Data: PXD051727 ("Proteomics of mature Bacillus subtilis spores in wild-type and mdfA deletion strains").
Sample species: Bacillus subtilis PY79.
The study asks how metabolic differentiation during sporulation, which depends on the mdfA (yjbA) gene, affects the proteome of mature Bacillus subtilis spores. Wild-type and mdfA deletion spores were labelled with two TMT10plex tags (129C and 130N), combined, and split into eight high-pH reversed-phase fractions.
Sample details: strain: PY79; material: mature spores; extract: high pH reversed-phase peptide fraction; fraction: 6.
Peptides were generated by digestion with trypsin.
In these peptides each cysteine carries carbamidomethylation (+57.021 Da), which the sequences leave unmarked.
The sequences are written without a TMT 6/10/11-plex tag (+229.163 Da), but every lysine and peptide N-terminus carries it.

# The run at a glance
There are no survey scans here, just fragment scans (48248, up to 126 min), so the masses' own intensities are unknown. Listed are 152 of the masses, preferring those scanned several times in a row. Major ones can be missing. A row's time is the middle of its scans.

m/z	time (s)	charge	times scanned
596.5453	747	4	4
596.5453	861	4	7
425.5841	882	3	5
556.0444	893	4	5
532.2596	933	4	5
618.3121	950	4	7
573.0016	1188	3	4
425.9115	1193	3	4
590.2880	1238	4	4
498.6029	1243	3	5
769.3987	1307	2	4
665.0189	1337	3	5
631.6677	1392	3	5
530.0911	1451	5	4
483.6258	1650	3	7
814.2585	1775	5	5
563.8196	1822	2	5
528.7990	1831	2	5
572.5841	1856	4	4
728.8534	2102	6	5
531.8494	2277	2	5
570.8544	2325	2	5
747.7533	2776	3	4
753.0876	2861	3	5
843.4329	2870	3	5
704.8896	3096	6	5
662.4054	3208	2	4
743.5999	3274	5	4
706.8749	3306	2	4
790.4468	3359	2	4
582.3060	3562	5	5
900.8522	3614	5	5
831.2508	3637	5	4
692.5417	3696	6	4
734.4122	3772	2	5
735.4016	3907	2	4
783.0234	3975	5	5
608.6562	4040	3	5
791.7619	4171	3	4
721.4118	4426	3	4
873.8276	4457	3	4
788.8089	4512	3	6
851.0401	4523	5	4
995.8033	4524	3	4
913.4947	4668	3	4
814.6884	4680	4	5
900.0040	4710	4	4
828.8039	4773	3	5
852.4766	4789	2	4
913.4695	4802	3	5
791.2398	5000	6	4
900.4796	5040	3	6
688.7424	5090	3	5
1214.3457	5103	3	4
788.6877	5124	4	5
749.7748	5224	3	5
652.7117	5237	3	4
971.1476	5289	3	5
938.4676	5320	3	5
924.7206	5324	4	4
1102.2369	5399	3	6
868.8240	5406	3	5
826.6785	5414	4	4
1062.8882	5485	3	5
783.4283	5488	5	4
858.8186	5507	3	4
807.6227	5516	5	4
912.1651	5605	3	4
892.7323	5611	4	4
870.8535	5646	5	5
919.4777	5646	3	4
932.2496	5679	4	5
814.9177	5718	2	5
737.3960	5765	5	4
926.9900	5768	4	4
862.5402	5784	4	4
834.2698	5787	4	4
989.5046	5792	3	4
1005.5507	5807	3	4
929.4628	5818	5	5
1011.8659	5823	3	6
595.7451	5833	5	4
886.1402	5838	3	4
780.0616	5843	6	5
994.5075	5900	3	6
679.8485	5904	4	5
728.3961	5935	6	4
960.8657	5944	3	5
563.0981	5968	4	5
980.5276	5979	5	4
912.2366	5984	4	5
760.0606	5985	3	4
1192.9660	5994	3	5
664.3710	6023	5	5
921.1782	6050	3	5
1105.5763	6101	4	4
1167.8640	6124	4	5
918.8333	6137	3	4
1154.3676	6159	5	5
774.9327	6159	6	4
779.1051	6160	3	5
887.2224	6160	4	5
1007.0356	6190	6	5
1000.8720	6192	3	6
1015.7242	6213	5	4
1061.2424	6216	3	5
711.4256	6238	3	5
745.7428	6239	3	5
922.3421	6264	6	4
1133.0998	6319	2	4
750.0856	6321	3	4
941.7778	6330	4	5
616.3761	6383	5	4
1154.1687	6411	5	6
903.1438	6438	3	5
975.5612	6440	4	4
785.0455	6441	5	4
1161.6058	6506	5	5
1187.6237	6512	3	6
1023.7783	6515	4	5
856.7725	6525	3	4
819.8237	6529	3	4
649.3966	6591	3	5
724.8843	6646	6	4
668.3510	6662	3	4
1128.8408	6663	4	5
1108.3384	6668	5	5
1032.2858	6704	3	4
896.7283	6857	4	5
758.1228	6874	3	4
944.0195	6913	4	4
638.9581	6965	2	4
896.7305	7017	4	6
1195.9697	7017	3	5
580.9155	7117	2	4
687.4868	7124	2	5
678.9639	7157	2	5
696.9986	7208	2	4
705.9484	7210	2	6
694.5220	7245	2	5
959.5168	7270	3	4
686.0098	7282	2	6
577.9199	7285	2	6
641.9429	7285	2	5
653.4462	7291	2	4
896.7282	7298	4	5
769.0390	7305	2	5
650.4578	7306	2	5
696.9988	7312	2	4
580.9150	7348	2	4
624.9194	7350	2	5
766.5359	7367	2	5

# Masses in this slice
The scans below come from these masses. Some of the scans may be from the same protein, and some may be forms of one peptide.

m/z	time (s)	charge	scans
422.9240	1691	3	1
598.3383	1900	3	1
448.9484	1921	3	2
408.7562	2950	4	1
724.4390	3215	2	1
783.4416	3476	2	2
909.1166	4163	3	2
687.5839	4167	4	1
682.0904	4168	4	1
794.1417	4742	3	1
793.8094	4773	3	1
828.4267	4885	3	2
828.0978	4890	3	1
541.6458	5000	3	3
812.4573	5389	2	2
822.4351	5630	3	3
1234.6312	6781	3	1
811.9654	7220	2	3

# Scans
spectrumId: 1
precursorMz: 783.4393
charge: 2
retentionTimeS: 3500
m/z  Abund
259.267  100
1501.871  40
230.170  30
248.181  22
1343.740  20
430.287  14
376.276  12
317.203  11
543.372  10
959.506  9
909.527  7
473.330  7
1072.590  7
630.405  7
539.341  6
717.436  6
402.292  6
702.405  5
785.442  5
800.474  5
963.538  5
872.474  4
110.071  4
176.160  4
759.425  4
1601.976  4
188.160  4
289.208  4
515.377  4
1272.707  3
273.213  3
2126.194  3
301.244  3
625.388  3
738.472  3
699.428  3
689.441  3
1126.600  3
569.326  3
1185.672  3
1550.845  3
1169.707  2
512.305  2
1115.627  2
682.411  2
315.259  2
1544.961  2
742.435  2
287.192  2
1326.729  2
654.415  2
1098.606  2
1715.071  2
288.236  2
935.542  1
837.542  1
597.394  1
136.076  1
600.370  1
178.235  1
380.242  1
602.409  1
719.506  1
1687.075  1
Proposed peptides: {"SLLSSM[+15.9949]YYK": "very high, 99%"}
Protein: Putative glycosyltransferase CsbB (csbB, Q45539)
Fragment annotation: 376.276 y1, 539.341 y2, 702.405 y3, 317.203 b1, 430.287 b2, 543.372 b3, 630.405 b4, 717.436 b5, 785.442 y4-CH4SO, 872.474 y5-CH4SO, 959.506 y6-CH4SO, 1072.590 y7-CH4SO, 1185.672 y8-CH4SO, 699.428 b5-H2O, 800.474 b6-CH4SO, 963.538 b7-CH4SO, 1126.600 b8-CH4SO, 289.208 a1, 402.292 a2, 515.377 a3, 602.409 a4, 689.441 a5, 136.076 imm(Y), 230.170 cleaved tag

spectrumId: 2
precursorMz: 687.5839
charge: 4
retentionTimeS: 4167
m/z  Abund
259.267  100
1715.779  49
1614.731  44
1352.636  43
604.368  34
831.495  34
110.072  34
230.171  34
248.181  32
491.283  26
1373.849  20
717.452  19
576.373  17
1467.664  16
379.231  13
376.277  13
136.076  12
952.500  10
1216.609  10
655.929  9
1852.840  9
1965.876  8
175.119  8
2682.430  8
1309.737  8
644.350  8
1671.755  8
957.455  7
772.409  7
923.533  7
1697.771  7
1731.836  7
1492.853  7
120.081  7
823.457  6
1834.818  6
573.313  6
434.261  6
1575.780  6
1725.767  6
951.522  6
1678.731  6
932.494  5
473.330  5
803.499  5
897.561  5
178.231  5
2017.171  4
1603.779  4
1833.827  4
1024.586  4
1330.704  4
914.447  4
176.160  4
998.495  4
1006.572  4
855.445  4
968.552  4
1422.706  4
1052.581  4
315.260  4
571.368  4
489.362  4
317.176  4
Proposed peptides: {"GFGILNHTFDSYQPM[+15.9949]QAGQVGGR with a sodium ion in place of a proton (+21.982 Da) (unlocalised)": "high, 90%"}
Protein: Large ribosomal subunit assembly factor BipA (bipA, O07631)
Fragment annotation: 175.119 y1, 573.313 y6, 644.350 y7, 772.409 y8, 1678.731 y15, 434.261 b2, 491.283 b3, 604.368 b4, 717.452 b5, 831.495 b6, 968.552 b7, 1603.779 b12, 1731.836 b13, 855.445 y9-CH4SO, 952.500 y10-CH4SO, 1467.664 y14-CH4SO, 1614.731 y15-CH4SO, 1715.779 y16-CH4SO, 1852.840 y17-CH4SO, 951.522 b7-NH3, 1052.581 b8-NH3, 1422.706 b11-H2O, 576.373 a4, 803.499 a6, 1575.780 a12, 110.072 imm(H), 120.081 imm(F), 136.076 imm(Y), 230.171 cleaved tag

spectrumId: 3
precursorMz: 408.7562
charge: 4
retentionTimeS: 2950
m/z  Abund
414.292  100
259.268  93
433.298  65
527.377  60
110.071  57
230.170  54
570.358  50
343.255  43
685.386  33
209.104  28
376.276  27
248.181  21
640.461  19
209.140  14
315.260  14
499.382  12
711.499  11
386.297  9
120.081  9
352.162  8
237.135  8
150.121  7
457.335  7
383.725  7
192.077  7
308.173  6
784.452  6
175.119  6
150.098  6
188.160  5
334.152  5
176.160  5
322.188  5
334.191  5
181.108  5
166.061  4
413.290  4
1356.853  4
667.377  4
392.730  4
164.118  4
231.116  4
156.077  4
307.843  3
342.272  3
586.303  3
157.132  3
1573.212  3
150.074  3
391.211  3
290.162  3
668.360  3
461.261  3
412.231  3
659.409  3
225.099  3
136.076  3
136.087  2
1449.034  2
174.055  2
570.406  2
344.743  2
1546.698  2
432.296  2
Proposed peptides: {"IAIIAHVDHGK": "very high, 99%"}
Protein: Large ribosomal subunit assembly factor BipA (bipA, O07631)
Fragment annotation: 376.276 y1, 433.298 y2, 570.358 y3, 685.386 y4, 784.452 y5, 392.730 y5^2, 461.261 y6^2, 307.843 y6^3, 343.255 b1, 414.292 b2, 527.377 b3, 640.461 b4, 711.499 b5, 667.377 y4-H2O, 668.360 y4-NH3, 334.191 y4-H2O^2, 383.725 y5-H2O^2, 315.260 a1, 386.297 a2, 499.382 a3, 181.108 int. AH-CO, 209.104 int. AH, 209.140 int. HV-CO, 237.135 int. HV, 308.173 int. AHV, 322.188 int. IAH, 352.162 int. HVD, 110.071 imm(H), 230.170 cleaved tag

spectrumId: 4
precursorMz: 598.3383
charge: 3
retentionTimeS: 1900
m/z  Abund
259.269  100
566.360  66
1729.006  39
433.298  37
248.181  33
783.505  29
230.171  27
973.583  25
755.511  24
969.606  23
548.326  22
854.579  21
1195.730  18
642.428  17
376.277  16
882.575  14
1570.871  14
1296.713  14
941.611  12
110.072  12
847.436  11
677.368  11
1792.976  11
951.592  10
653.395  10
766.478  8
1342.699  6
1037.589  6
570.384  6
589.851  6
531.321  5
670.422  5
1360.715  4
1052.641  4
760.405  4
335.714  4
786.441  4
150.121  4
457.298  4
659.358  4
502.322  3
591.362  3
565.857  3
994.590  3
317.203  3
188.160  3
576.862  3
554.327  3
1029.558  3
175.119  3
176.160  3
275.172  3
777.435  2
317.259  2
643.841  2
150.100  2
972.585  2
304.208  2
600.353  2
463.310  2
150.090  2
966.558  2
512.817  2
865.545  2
Proposed peptides: {"RQGVLVSM[+15.9949]EN[+0.9840]GK": "very high, 99%"}
Protein: Large ribosomal subunit assembly factor BipA (bipA, O07631)
Fragment annotation: 376.277 y1, 433.298 y2, 548.326 y3, 677.368 y4, 670.422 b4, 335.714 b4^2, 783.505 b5, 882.575 b6, 969.606 b7, 1360.715 b10, 659.358 y4-H2O, 760.405 y5-CH4SO, 847.436 y6-CH4SO, 554.327 b3-NH3, 653.395 b4-NH3, 766.478 b5-NH3, 865.545 b6-NH3, 951.592 b7-H2O, 1052.641 b8-CH4SO, 1296.713 b10-CH4SO, 1342.699 b10-H2O, 642.428 a4, 755.511 a5, 854.579 a6, 941.611 a7, 230.171 cleaved tag

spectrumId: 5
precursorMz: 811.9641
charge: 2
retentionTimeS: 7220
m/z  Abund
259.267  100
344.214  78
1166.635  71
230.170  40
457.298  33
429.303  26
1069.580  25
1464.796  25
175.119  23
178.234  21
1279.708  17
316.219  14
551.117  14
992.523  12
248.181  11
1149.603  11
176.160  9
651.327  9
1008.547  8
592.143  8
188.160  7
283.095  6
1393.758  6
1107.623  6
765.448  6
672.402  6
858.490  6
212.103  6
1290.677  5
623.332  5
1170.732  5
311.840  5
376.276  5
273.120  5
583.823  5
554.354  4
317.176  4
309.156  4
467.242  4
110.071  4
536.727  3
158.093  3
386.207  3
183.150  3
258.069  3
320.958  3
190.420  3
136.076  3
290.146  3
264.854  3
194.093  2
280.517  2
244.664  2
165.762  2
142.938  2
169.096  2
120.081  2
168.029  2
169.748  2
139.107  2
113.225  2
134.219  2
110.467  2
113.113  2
Proposed peptides: {"NLPPNWGVLLDR": "very high, 99%"}
Protein: Putative sporulation hydrolase CotR (cotR, O06996)
Fragment annotation: 175.119 y1, 290.146 y2, 672.402 y6, 858.490 y7, 1069.580 y9, 1166.635 y10, 583.823 y10^2, 1279.708 y11, 344.214 b1, 457.298 b2, 554.354 b3, 765.448 b5, 1008.547 b7, 1107.623 b8, 158.093 y1-NH3, 273.120 y2-NH3, 386.207 y3-NH3, 1149.603 y10-NH3, 316.219 a1, 429.303 a2, 212.103 int. PN, 309.156 int. PPN, 651.327 int. PPNWGV, 230.170 cleaved tag

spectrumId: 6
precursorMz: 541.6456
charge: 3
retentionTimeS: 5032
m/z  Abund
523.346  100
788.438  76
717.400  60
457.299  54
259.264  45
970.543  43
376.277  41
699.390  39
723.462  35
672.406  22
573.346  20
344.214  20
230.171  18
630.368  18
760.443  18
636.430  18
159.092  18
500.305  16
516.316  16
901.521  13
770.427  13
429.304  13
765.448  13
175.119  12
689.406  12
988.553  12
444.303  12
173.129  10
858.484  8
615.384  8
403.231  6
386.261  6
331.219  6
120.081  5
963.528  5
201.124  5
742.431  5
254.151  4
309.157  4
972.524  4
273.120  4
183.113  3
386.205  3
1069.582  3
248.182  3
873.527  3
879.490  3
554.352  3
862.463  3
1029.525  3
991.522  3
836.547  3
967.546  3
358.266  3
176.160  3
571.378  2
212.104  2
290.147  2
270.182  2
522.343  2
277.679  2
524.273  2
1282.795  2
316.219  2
The same neutral mass as scan 5, at another charge, but 36 min earlier. The peaks in common include that scan's b2, b3, b5, y1, y2, y6, y7 and y9.
Proposed peptides: {"NLPPNWGVLLDR": "very high, 99%"}
Protein: Putative sporulation hydrolase CotR (cotR, O06996)
Fragment annotation: 175.119 y1, 290.147 y2, 403.231 y3, 516.316 y4, 615.384 y5, 672.406 y6, 858.484 y7, 972.524 y8, 1069.582 y9, 344.214 b1, 457.299 b2, 554.352 b3, 765.448 b5, 273.120 y2-NH3, 386.205 y3-NH3, 991.522 b7-NH3, 316.219 a1, 429.304 a2, 270.182 int. GVL, 309.157 int. PPN, 159.092 imm(W), 230.171 cleaved tag

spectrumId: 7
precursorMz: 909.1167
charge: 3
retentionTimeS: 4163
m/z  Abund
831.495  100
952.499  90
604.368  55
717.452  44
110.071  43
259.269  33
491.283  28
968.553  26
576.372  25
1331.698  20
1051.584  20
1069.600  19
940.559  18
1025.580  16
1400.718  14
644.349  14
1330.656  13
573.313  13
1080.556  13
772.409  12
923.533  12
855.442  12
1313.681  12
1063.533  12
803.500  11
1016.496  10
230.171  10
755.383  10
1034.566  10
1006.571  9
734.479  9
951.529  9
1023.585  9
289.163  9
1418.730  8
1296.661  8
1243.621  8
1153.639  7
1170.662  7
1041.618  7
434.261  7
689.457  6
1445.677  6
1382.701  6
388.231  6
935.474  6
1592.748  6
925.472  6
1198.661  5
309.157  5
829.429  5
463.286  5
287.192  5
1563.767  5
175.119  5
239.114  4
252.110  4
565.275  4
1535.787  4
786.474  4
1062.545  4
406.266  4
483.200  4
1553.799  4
Relative to scan 2, the neutral mass is about 21.98 Da lighter. The peaks in common include scan 2's b4, b5, b6, b7, y1, y6, y7 and y8.
Proposed peptides: {"GFGILNHTFDSYQPM[+15.9949]QAGQVGGR": "very high, 99%"}
Protein: Large ribosomal subunit assembly factor BipA (bipA, O07631)
Fragment annotation: 175.119 y1, 289.163 y3, 388.231 y4, 573.313 y6, 644.349 y7, 772.409 y8, 1016.496 y10, 287.192 b1, 434.261 b2, 491.283 b3, 604.368 b4, 717.452 b5, 831.495 b6, 968.553 b7, 1069.600 b8, 1331.698 b10, 1418.730 b11, 755.383 y8-NH3, 855.442 y9-CH4SO, 952.499 y10-CH4SO, 1080.556 y11-CH4SO, 1243.621 y12-CH4SO, 1330.656 y13-CH4SO, 1445.677 y14-CH4SO, 1592.748 y15-CH4SO, 951.529 b7-NH3, 1051.584 b8-H2O, 1198.661 b9-H2O, 1313.681 b10-H2O, 1400.718 b11-H2O, 406.266 a2, 463.286 a3, 576.372 a4, 689.457 a5, 803.500 a6, 940.559 a7, 239.114 int. HT, 252.110 int. NH, 110.071 imm(H), 230.171 cleaved tag

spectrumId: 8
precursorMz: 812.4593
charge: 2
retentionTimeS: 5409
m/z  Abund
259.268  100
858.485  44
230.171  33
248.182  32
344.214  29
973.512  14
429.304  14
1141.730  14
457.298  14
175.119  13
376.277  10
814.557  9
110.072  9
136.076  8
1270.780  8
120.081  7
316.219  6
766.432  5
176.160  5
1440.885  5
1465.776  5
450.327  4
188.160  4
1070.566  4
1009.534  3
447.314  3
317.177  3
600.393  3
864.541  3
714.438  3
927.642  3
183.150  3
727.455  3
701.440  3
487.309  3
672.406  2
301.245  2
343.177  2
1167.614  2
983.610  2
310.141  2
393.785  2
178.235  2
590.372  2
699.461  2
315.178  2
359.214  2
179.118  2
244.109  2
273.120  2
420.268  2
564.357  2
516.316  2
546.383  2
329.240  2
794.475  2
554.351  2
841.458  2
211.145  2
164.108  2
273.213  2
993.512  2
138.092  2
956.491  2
Against scan 6, this peptide measures about 0.99 Da heavier. The peaks in common include scan 6's b1, b2, b3, y1, y4, y6 and y7. Moved by the same mass: scan 6's b5 to 766.432, y8 to 973.512, y9 to 1070.566.
Proposed peptides: {"NLPPN[+0.9840]WGVLLDR": "very high, 99%"}
Protein: Putative sporulation hydrolase CotR (cotR, O06996)
Fragment annotation: 175.119 y1, 516.316 y4, 672.406 y6, 858.485 y7, 973.512 y8, 1070.566 y9, 1167.614 y10, 344.214 b1, 457.298 b2, 554.351 b3, 766.432 b5, 1009.534 b7, 273.120 y2-NH3, 841.458 y7-NH3, 956.491 y8-NH3, 316.219 a1, 429.304 a2, 310.141 int. PPN[+0.9840], 343.177 int. WGV, 230.171 cleaved tag

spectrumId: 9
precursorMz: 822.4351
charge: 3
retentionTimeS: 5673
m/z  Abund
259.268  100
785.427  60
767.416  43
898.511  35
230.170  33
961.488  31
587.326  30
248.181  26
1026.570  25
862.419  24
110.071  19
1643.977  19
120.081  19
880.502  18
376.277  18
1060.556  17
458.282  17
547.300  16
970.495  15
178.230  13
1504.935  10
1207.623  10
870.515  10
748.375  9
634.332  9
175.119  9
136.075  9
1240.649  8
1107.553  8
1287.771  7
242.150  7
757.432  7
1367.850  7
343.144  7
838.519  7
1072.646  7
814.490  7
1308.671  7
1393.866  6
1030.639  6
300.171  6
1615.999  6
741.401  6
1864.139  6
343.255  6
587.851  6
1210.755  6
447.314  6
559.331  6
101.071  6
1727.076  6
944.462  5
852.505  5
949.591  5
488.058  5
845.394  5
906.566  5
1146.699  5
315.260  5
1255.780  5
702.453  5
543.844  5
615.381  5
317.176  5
Proposed peptides: {"IDEPTLQMTFVVNNSPFAGR": "high, 90%"}
Protein: Large ribosomal subunit assembly factor BipA (bipA, O07631)
Fragment annotation: 175.119 y1, 547.300 y5, 634.332 y6, 748.375 y7, 862.419 y8, 961.488 y9, 1060.556 y10, 1207.623 y11, 1308.671 y12, 343.255 b1, 458.282 b2, 587.326 b3, 785.427 b5, 898.511 b6, 1026.570 b7, 845.394 y8-NH3, 944.462 y9-NH3, 767.416 b5-H2O, 880.502 b6-H2O, 1240.649 b9-H2O, 315.260 a1, 559.331 a3, 757.432 a5, 870.515 a6, 242.150 int. LQ, 101.071 imm(Q), 120.081 imm(F), 230.170 cleaved tag

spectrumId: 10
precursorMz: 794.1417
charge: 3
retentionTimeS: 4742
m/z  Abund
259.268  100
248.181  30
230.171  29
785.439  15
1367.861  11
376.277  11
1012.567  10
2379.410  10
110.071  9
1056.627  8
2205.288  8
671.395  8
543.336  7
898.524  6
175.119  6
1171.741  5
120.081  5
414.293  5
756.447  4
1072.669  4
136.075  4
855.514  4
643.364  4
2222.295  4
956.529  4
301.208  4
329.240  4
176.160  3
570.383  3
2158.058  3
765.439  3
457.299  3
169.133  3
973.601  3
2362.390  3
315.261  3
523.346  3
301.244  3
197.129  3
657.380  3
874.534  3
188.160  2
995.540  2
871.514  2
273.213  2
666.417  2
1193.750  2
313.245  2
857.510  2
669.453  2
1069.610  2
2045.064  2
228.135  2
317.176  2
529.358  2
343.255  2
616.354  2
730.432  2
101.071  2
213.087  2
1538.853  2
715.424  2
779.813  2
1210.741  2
Proposed peptides: {"ALEQNLNPVVVVNKIDR isolated at M+1": "very high, 99%"}
Protein: Large ribosomal subunit assembly factor BipA (bipA, O07631)
Fragment annotation: 175.119 y1, 874.534 y5, 973.601 y6, 1072.669 y7, 1171.741 y8, 1367.861 y10, 301.208 b1, 414.293 b2, 543.336 b3, 671.395 b4, 785.439 b5, 898.524 b6, 1012.567 b7, 857.510 y5-NH3, 995.540 b7-NH3, 273.213 a1, 2379.410 precursor, 101.071 imm(Q), 230.171 cleaved tag

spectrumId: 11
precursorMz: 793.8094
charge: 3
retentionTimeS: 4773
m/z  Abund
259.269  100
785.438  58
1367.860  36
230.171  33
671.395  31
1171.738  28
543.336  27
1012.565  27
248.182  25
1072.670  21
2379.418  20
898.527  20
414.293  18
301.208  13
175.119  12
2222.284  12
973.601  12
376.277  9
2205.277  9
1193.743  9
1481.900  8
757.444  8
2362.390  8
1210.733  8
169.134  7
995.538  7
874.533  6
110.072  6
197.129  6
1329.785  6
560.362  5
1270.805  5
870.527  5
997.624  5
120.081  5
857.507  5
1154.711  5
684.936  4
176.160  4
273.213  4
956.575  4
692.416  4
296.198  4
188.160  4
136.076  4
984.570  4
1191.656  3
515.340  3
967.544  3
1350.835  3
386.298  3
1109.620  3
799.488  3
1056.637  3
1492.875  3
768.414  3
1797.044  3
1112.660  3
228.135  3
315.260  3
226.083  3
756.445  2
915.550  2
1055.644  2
Proposed peptides: {"ALEQNLNPVVVVNKIDR": "very high, 99%"}
Protein: Large ribosomal subunit assembly factor BipA (bipA, O07631)
Fragment annotation: 175.119 y1, 874.533 y5, 973.601 y6, 1072.670 y7, 1171.738 y8, 1270.805 y9, 1367.860 y10, 1481.900 y11, 301.208 b1, 414.293 b2, 543.336 b3, 671.395 b4, 785.438 b5, 898.527 b6, 1012.565 b7, 1109.620 b8, 857.507 y5-NH3, 956.575 y6-NH3, 1055.644 y7-NH3, 1154.711 y8-NH3, 1350.835 y10-NH3, 768.414 b5-NH3, 995.538 b7-NH3, 1191.656 b9-NH3, 273.213 a1, 386.298 a2, 515.340 a3, 757.444 a5, 870.527 a6, 984.570 a7, 2379.418 precursor, 169.134 int. PV-CO, 197.129 int. PV, 228.135 int. NL, 296.198 int. PVV, 230.171 cleaved tag

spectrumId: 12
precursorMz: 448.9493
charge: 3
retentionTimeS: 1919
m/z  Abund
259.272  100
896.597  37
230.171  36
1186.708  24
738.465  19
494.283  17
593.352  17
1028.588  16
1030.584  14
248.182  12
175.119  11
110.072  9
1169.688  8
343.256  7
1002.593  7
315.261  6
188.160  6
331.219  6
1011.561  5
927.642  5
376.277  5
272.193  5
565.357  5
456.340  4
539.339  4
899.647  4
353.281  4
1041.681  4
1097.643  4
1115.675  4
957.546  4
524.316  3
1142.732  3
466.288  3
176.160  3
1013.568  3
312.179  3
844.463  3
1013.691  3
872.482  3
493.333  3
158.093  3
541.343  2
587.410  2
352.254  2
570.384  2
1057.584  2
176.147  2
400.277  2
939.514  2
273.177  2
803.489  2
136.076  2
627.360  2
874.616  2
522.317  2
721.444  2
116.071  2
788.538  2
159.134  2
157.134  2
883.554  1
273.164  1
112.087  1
Proposed peptides: {"ILNKNER": "high, 90%"}
Protein: Large ribosomal subunit assembly factor BipA (bipA, O07631)
Fragment annotation: 175.119 y1, 1002.593 y6, 343.256 b1, 456.340 b2, 570.384 b3, 927.642 b4, 1041.681 b5, 158.093 y1-NH3, 872.482 y5-NH3, 315.261 a1, 899.647 a4, 1013.691 a5, 112.087 imm(R-NH3), 230.171 cleaved tag

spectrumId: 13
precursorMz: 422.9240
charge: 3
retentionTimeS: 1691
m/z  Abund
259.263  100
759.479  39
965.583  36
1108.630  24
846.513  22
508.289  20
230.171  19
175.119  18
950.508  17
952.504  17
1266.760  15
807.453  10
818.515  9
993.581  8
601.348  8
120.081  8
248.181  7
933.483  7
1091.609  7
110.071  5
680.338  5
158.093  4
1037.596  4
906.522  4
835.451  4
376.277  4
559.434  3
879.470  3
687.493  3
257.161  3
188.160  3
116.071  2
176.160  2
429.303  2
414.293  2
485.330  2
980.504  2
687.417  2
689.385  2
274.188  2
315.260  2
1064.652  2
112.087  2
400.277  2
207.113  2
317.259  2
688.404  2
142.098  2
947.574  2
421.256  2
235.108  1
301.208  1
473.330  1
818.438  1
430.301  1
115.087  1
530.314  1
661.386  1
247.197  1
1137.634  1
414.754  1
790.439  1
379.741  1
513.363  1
Proposed peptides: {"KGDSFVR": "very high, 99%"}
Protein: Putative glycosyltransferase CsbB (csbB, Q45539)
Fragment annotation: 175.119 y1, 274.188 y2, 421.256 y3, 508.289 y4, 680.338 y6, 759.479 b3, 846.513 b4, 993.581 b5, 158.093 y1-NH3, 257.161 y2-NH3, 414.754 b4-H2O^2, 559.434 a1, 818.515 a4, 965.583 a5, 1266.760 precursor, 112.087 imm(R-NH3), 120.081 imm(F), 230.171 cleaved tag

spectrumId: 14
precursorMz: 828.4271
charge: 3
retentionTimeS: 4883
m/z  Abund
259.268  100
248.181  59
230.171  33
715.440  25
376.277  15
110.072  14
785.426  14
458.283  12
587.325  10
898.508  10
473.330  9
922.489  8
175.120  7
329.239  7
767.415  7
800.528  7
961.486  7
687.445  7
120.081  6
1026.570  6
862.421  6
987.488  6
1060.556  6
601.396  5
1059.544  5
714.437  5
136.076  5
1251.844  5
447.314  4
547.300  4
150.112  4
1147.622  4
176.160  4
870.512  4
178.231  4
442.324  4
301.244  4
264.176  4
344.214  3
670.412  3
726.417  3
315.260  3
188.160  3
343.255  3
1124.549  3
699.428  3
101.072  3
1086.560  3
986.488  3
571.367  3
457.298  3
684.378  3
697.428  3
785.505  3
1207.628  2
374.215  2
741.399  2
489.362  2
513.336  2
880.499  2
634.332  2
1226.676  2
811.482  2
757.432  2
Proposed peptides: {"IDEPTLQM[+15.9949]TFVVNNSPFAGR isolated at M+2": "very high, 99%"}
Protein: Large ribosomal subunit assembly factor BipA (bipA, O07631)
Fragment annotation: 175.120 y1, 547.300 y5, 634.332 y6, 862.421 y8, 961.486 y9, 1060.556 y10, 1207.628 y11, 343.255 b1, 458.283 b2, 587.325 b3, 684.378 b4, 785.426 b5, 898.508 b6, 1026.570 b7, 767.415 b5-H2O, 880.499 b6-H2O, 315.260 a1, 757.432 a5, 870.512 a6, 101.072 imm(Q), 120.081 imm(F), 230.171 cleaved tag

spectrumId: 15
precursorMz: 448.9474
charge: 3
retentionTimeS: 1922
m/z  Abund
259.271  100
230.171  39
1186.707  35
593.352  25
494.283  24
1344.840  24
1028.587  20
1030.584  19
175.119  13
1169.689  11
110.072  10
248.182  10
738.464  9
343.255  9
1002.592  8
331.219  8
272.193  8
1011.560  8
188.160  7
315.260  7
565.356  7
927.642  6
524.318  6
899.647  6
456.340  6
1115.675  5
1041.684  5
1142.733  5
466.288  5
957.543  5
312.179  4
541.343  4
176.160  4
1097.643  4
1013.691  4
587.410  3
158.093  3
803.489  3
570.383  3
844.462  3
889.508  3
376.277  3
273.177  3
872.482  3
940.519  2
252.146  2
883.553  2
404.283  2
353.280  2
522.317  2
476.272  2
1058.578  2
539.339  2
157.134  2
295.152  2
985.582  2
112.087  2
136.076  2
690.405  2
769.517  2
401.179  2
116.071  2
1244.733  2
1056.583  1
Same precursor as scan 12 and at about the same time. Recurring here: that scan's b1, b2, b3, b4, b5, y1 and y6.
Proposed peptides: {"ILNKNER": "high, 90%"}
Protein: Large ribosomal subunit assembly factor BipA (bipA, O07631)
Fragment annotation: 175.119 y1, 889.508 y5, 1002.592 y6, 343.255 b1, 456.340 b2, 570.383 b3, 927.642 b4, 1041.684 b5, 158.093 y1-NH3, 401.179 y3-NH3, 872.482 y5-NH3, 315.260 a1, 899.647 a4, 1013.691 a5, 1344.840 precursor, 112.087 imm(R-NH3), 230.171 cleaved tag

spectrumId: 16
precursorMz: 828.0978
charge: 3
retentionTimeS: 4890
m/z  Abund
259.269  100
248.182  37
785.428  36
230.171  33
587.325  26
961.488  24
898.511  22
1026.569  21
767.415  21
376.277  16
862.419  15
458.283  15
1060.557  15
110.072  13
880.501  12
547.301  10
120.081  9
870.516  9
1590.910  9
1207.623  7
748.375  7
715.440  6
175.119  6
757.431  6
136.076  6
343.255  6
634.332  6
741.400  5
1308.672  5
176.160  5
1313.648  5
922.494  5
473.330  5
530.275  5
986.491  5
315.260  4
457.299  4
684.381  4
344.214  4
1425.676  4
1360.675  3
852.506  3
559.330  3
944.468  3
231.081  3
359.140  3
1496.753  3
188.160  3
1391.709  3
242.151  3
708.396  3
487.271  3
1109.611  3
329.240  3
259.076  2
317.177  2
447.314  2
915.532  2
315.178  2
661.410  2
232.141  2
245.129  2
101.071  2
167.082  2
Proposed peptides: {"IDEPTLQM[+15.9949]TFVVNNSPFAGR isolated at M+1": "very high, 99%"}
Protein: Large ribosomal subunit assembly factor BipA (bipA, O07631)
Fragment annotation: 175.119 y1, 232.141 y2, 547.301 y5, 634.332 y6, 748.375 y7, 862.419 y8, 961.488 y9, 1060.557 y10, 1207.623 y11, 1308.672 y12, 343.255 b1, 458.283 b2, 587.325 b3, 684.381 b4, 785.428 b5, 898.511 b6, 1026.569 b7, 530.275 y5-NH3, 944.468 y9-NH3, 1391.709 y13-CH4SO, 767.415 b5-H2O, 880.501 b6-H2O, 1109.611 b8-CH4SO, 315.260 a1, 559.330 a3, 757.431 a5, 870.516 a6, 242.151 int. LQ, 245.129 int. PF, 101.071 imm(Q), 120.081 imm(F), 230.171 cleaved tag

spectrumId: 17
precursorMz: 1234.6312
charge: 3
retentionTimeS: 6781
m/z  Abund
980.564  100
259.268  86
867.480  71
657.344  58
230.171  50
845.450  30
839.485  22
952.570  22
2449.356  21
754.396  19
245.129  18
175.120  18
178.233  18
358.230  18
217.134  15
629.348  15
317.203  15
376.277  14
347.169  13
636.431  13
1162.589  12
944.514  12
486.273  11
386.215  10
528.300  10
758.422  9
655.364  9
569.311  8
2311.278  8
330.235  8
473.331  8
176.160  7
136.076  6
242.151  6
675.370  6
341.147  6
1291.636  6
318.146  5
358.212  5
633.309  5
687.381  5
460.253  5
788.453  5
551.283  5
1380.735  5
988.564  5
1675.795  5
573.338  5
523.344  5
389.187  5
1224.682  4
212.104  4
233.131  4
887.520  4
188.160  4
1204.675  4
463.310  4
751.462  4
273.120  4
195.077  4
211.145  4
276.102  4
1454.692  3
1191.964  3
Proposed peptides: {"SPNEPLLPFLQM[+15.9949]IAGGNGYYESMVSANLLGDR isolated at M+3": "moderate, 65%", "SPNEPLLPFLQM[+15.9949]IAGGN[+0.9840]GYYESMVSANLLGDR isolated at M+2": "very low, 20%"}
Protein: Putative sporulation hydrolase CotR (cotR, O06996)
Fragment annotation (top candidate): 175.120 y1, 347.169 y3, 460.253 y4, 573.338 y5, 687.381 y6, 758.422 y7, 845.450 y8, 944.514 y9, 1162.589 y11, 1291.636 y12, 1454.692 y13, 317.203 b1, 528.300 b3, 657.344 b4, 754.396 b5, 867.480 b6, 980.564 b7, 1224.682 b9, 273.120 y2-NH3, 629.348 a4, 839.485 a6, 952.570 a7, 211.145 int. PL, 212.104 int. PN, 217.134 int. PF-CO, 242.151 int. LQ, 245.129 int. PF, 276.102 int. QM[+15.9949], 341.147 int. PNE, 358.212 int. LPF, 389.187 int. LQM[+15.9949], 486.273 int. PFLQ, 551.283 int. PNEPL, 633.309 int. PFLQM[+15.9949], 136.076 imm(Y), 230.171 cleaved tag

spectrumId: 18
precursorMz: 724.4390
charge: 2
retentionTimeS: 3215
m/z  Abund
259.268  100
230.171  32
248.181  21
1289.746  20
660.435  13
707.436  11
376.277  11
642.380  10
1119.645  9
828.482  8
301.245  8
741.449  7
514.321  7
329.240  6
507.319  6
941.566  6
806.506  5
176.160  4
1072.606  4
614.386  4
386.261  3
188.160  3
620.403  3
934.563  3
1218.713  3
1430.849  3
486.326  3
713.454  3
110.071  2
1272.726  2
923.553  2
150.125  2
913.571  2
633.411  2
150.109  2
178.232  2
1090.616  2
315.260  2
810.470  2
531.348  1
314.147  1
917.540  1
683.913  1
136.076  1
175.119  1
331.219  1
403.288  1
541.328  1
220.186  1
Proposed peptides: {"VGQQVSLMK": "very high, 99%"}
Protein: Large ribosomal subunit assembly factor BipA (bipA, O07631)
Fragment annotation: 376.277 y1, 507.319 y2, 620.403 y3, 707.436 y4, 806.506 y5, 934.563 y6, 1119.645 y8, 329.240 b1, 386.261 b2, 514.321 b3, 642.380 b4, 741.449 b5, 828.482 b6, 941.566 b7, 1072.606 b8, 917.540 y6-NH3, 810.470 b6-H2O, 923.553 b7-H2O, 301.245 a1, 486.326 a3, 614.386 a4, 713.454 a5, 913.571 a7, 314.147 int. GQQ, 230.171 cleaved tag

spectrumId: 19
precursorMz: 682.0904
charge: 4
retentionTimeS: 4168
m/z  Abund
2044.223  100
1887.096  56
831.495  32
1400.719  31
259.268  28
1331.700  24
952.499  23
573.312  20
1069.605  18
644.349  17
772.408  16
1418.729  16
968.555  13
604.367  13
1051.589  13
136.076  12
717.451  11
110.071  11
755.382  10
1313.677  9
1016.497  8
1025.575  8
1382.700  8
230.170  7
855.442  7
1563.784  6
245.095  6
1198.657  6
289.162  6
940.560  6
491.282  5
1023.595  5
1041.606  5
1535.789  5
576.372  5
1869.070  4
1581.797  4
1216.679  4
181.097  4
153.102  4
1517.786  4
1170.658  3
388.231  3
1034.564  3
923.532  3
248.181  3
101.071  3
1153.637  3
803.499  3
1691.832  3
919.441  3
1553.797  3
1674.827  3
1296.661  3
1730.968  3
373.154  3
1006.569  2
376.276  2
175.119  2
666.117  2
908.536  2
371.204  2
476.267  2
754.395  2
The same neutral mass as scan 7, in a different charge state and at about the same time. Shared peaks include scan 7's b11, y1, y3, y4, y6, y7, y8 and y10.
Proposed peptides: {"GFGILNHTFDSYQPM[+15.9949]QAGQVGGR": "very high, 99%"}
Protein: Large ribosomal subunit assembly factor BipA (bipA, O07631)
Fragment annotation: 175.119 y1, 289.162 y3, 388.231 y4, 573.312 y6, 644.349 y7, 772.408 y8, 919.441 y9, 1016.497 y10, 491.282 b3, 604.367 b4, 717.451 b5, 831.495 b6, 968.555 b7, 1069.605 b8, 1216.679 b9, 1331.700 b10, 1418.729 b11, 1581.797 b12, 371.204 y4-NH3, 755.382 y8-NH3, 855.442 y9-CH4SO, 952.499 y10-CH4SO, 476.267 b7-NH3^2, 1051.589 b8-H2O, 1198.657 b9-H2O, 1313.677 b10-H2O, 1400.719 b11-H2O, 1563.784 b12-H2O, 1691.832 b13-H2O, 576.372 a4, 803.499 a6, 940.560 a7, 1041.606 a8, 1553.797 a12, 245.095 int. PM[+15.9949], 373.154 int. QPM[+15.9949], 101.071 imm(Q), 110.071 imm(H), 136.076 imm(Y), 230.170 cleaved tag

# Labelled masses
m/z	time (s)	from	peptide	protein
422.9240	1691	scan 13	KGDSFVR	csbB
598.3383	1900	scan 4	RQGVLVSM[+15.9949]EN[+0.9840]GK	bipA
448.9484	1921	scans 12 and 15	ILNKNER	bipA
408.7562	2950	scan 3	IAIIAHVDHGK	bipA
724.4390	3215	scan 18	VGQQVSLMK	bipA
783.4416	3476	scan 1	SLLSSM[+15.9949]YYK	csbB
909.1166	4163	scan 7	GFGILNHTFDSYQPM[+15.9949]QAGQVGGR	bipA
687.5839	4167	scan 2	GFGILNHTFDSYQPM[+15.9949]QAGQVGGR with a sodium ion in place of a proton (+21.982 Da); the site is not settled	bipA
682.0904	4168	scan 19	GFGILNHTFDSYQPM[+15.9949]QAGQVGGR	bipA
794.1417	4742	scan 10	ALEQNLNPVVVVNKIDR isolated at M+1	bipA
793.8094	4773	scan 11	ALEQNLNPVVVVNKIDR	bipA
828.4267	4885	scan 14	IDEPTLQM[+15.9949]TFVVNNSPFAGR isolated at M+2	bipA
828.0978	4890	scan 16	IDEPTLQM[+15.9949]TFVVNNSPFAGR isolated at M+1	bipA
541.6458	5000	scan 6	NLPPNWGVLLDR	cotR
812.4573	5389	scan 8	NLPPN[+0.9840]WGVLLDR	cotR
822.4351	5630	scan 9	IDEPTLQMTFVVNNSPFAGR	bipA
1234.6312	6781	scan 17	SPNEPLLPFLQM[+15.9949]IAGGNGYYESMVSANLLGDR isolated at M+3 (uncertain)	cotR
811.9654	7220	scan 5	NLPPNWGVLLDR	cotR

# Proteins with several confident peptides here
- Scans 1 and 13: 2 peptides of Putative glycosyltransferase CsbB (csbB, Q45539). These scans cover residues 126-141 of its 329 residues.
- Scans 2, 3, 4, 7, 9, 10, 11, 12, 14, 15, 16, 18 and 19: 7 peptides of Large ribosomal subunit assembly factor BipA (bipA, O07631). These scans cover residues 10-20, 118-134, 235-243, 304-323, 463-497 and 593-599 of its 612 residues.
- Scans 5, 6, 8 and 17: 2 peptides of Putative sporulation hydrolase CotR (cotR, O06996). These scans cover residues 232-275 of its 320 residues.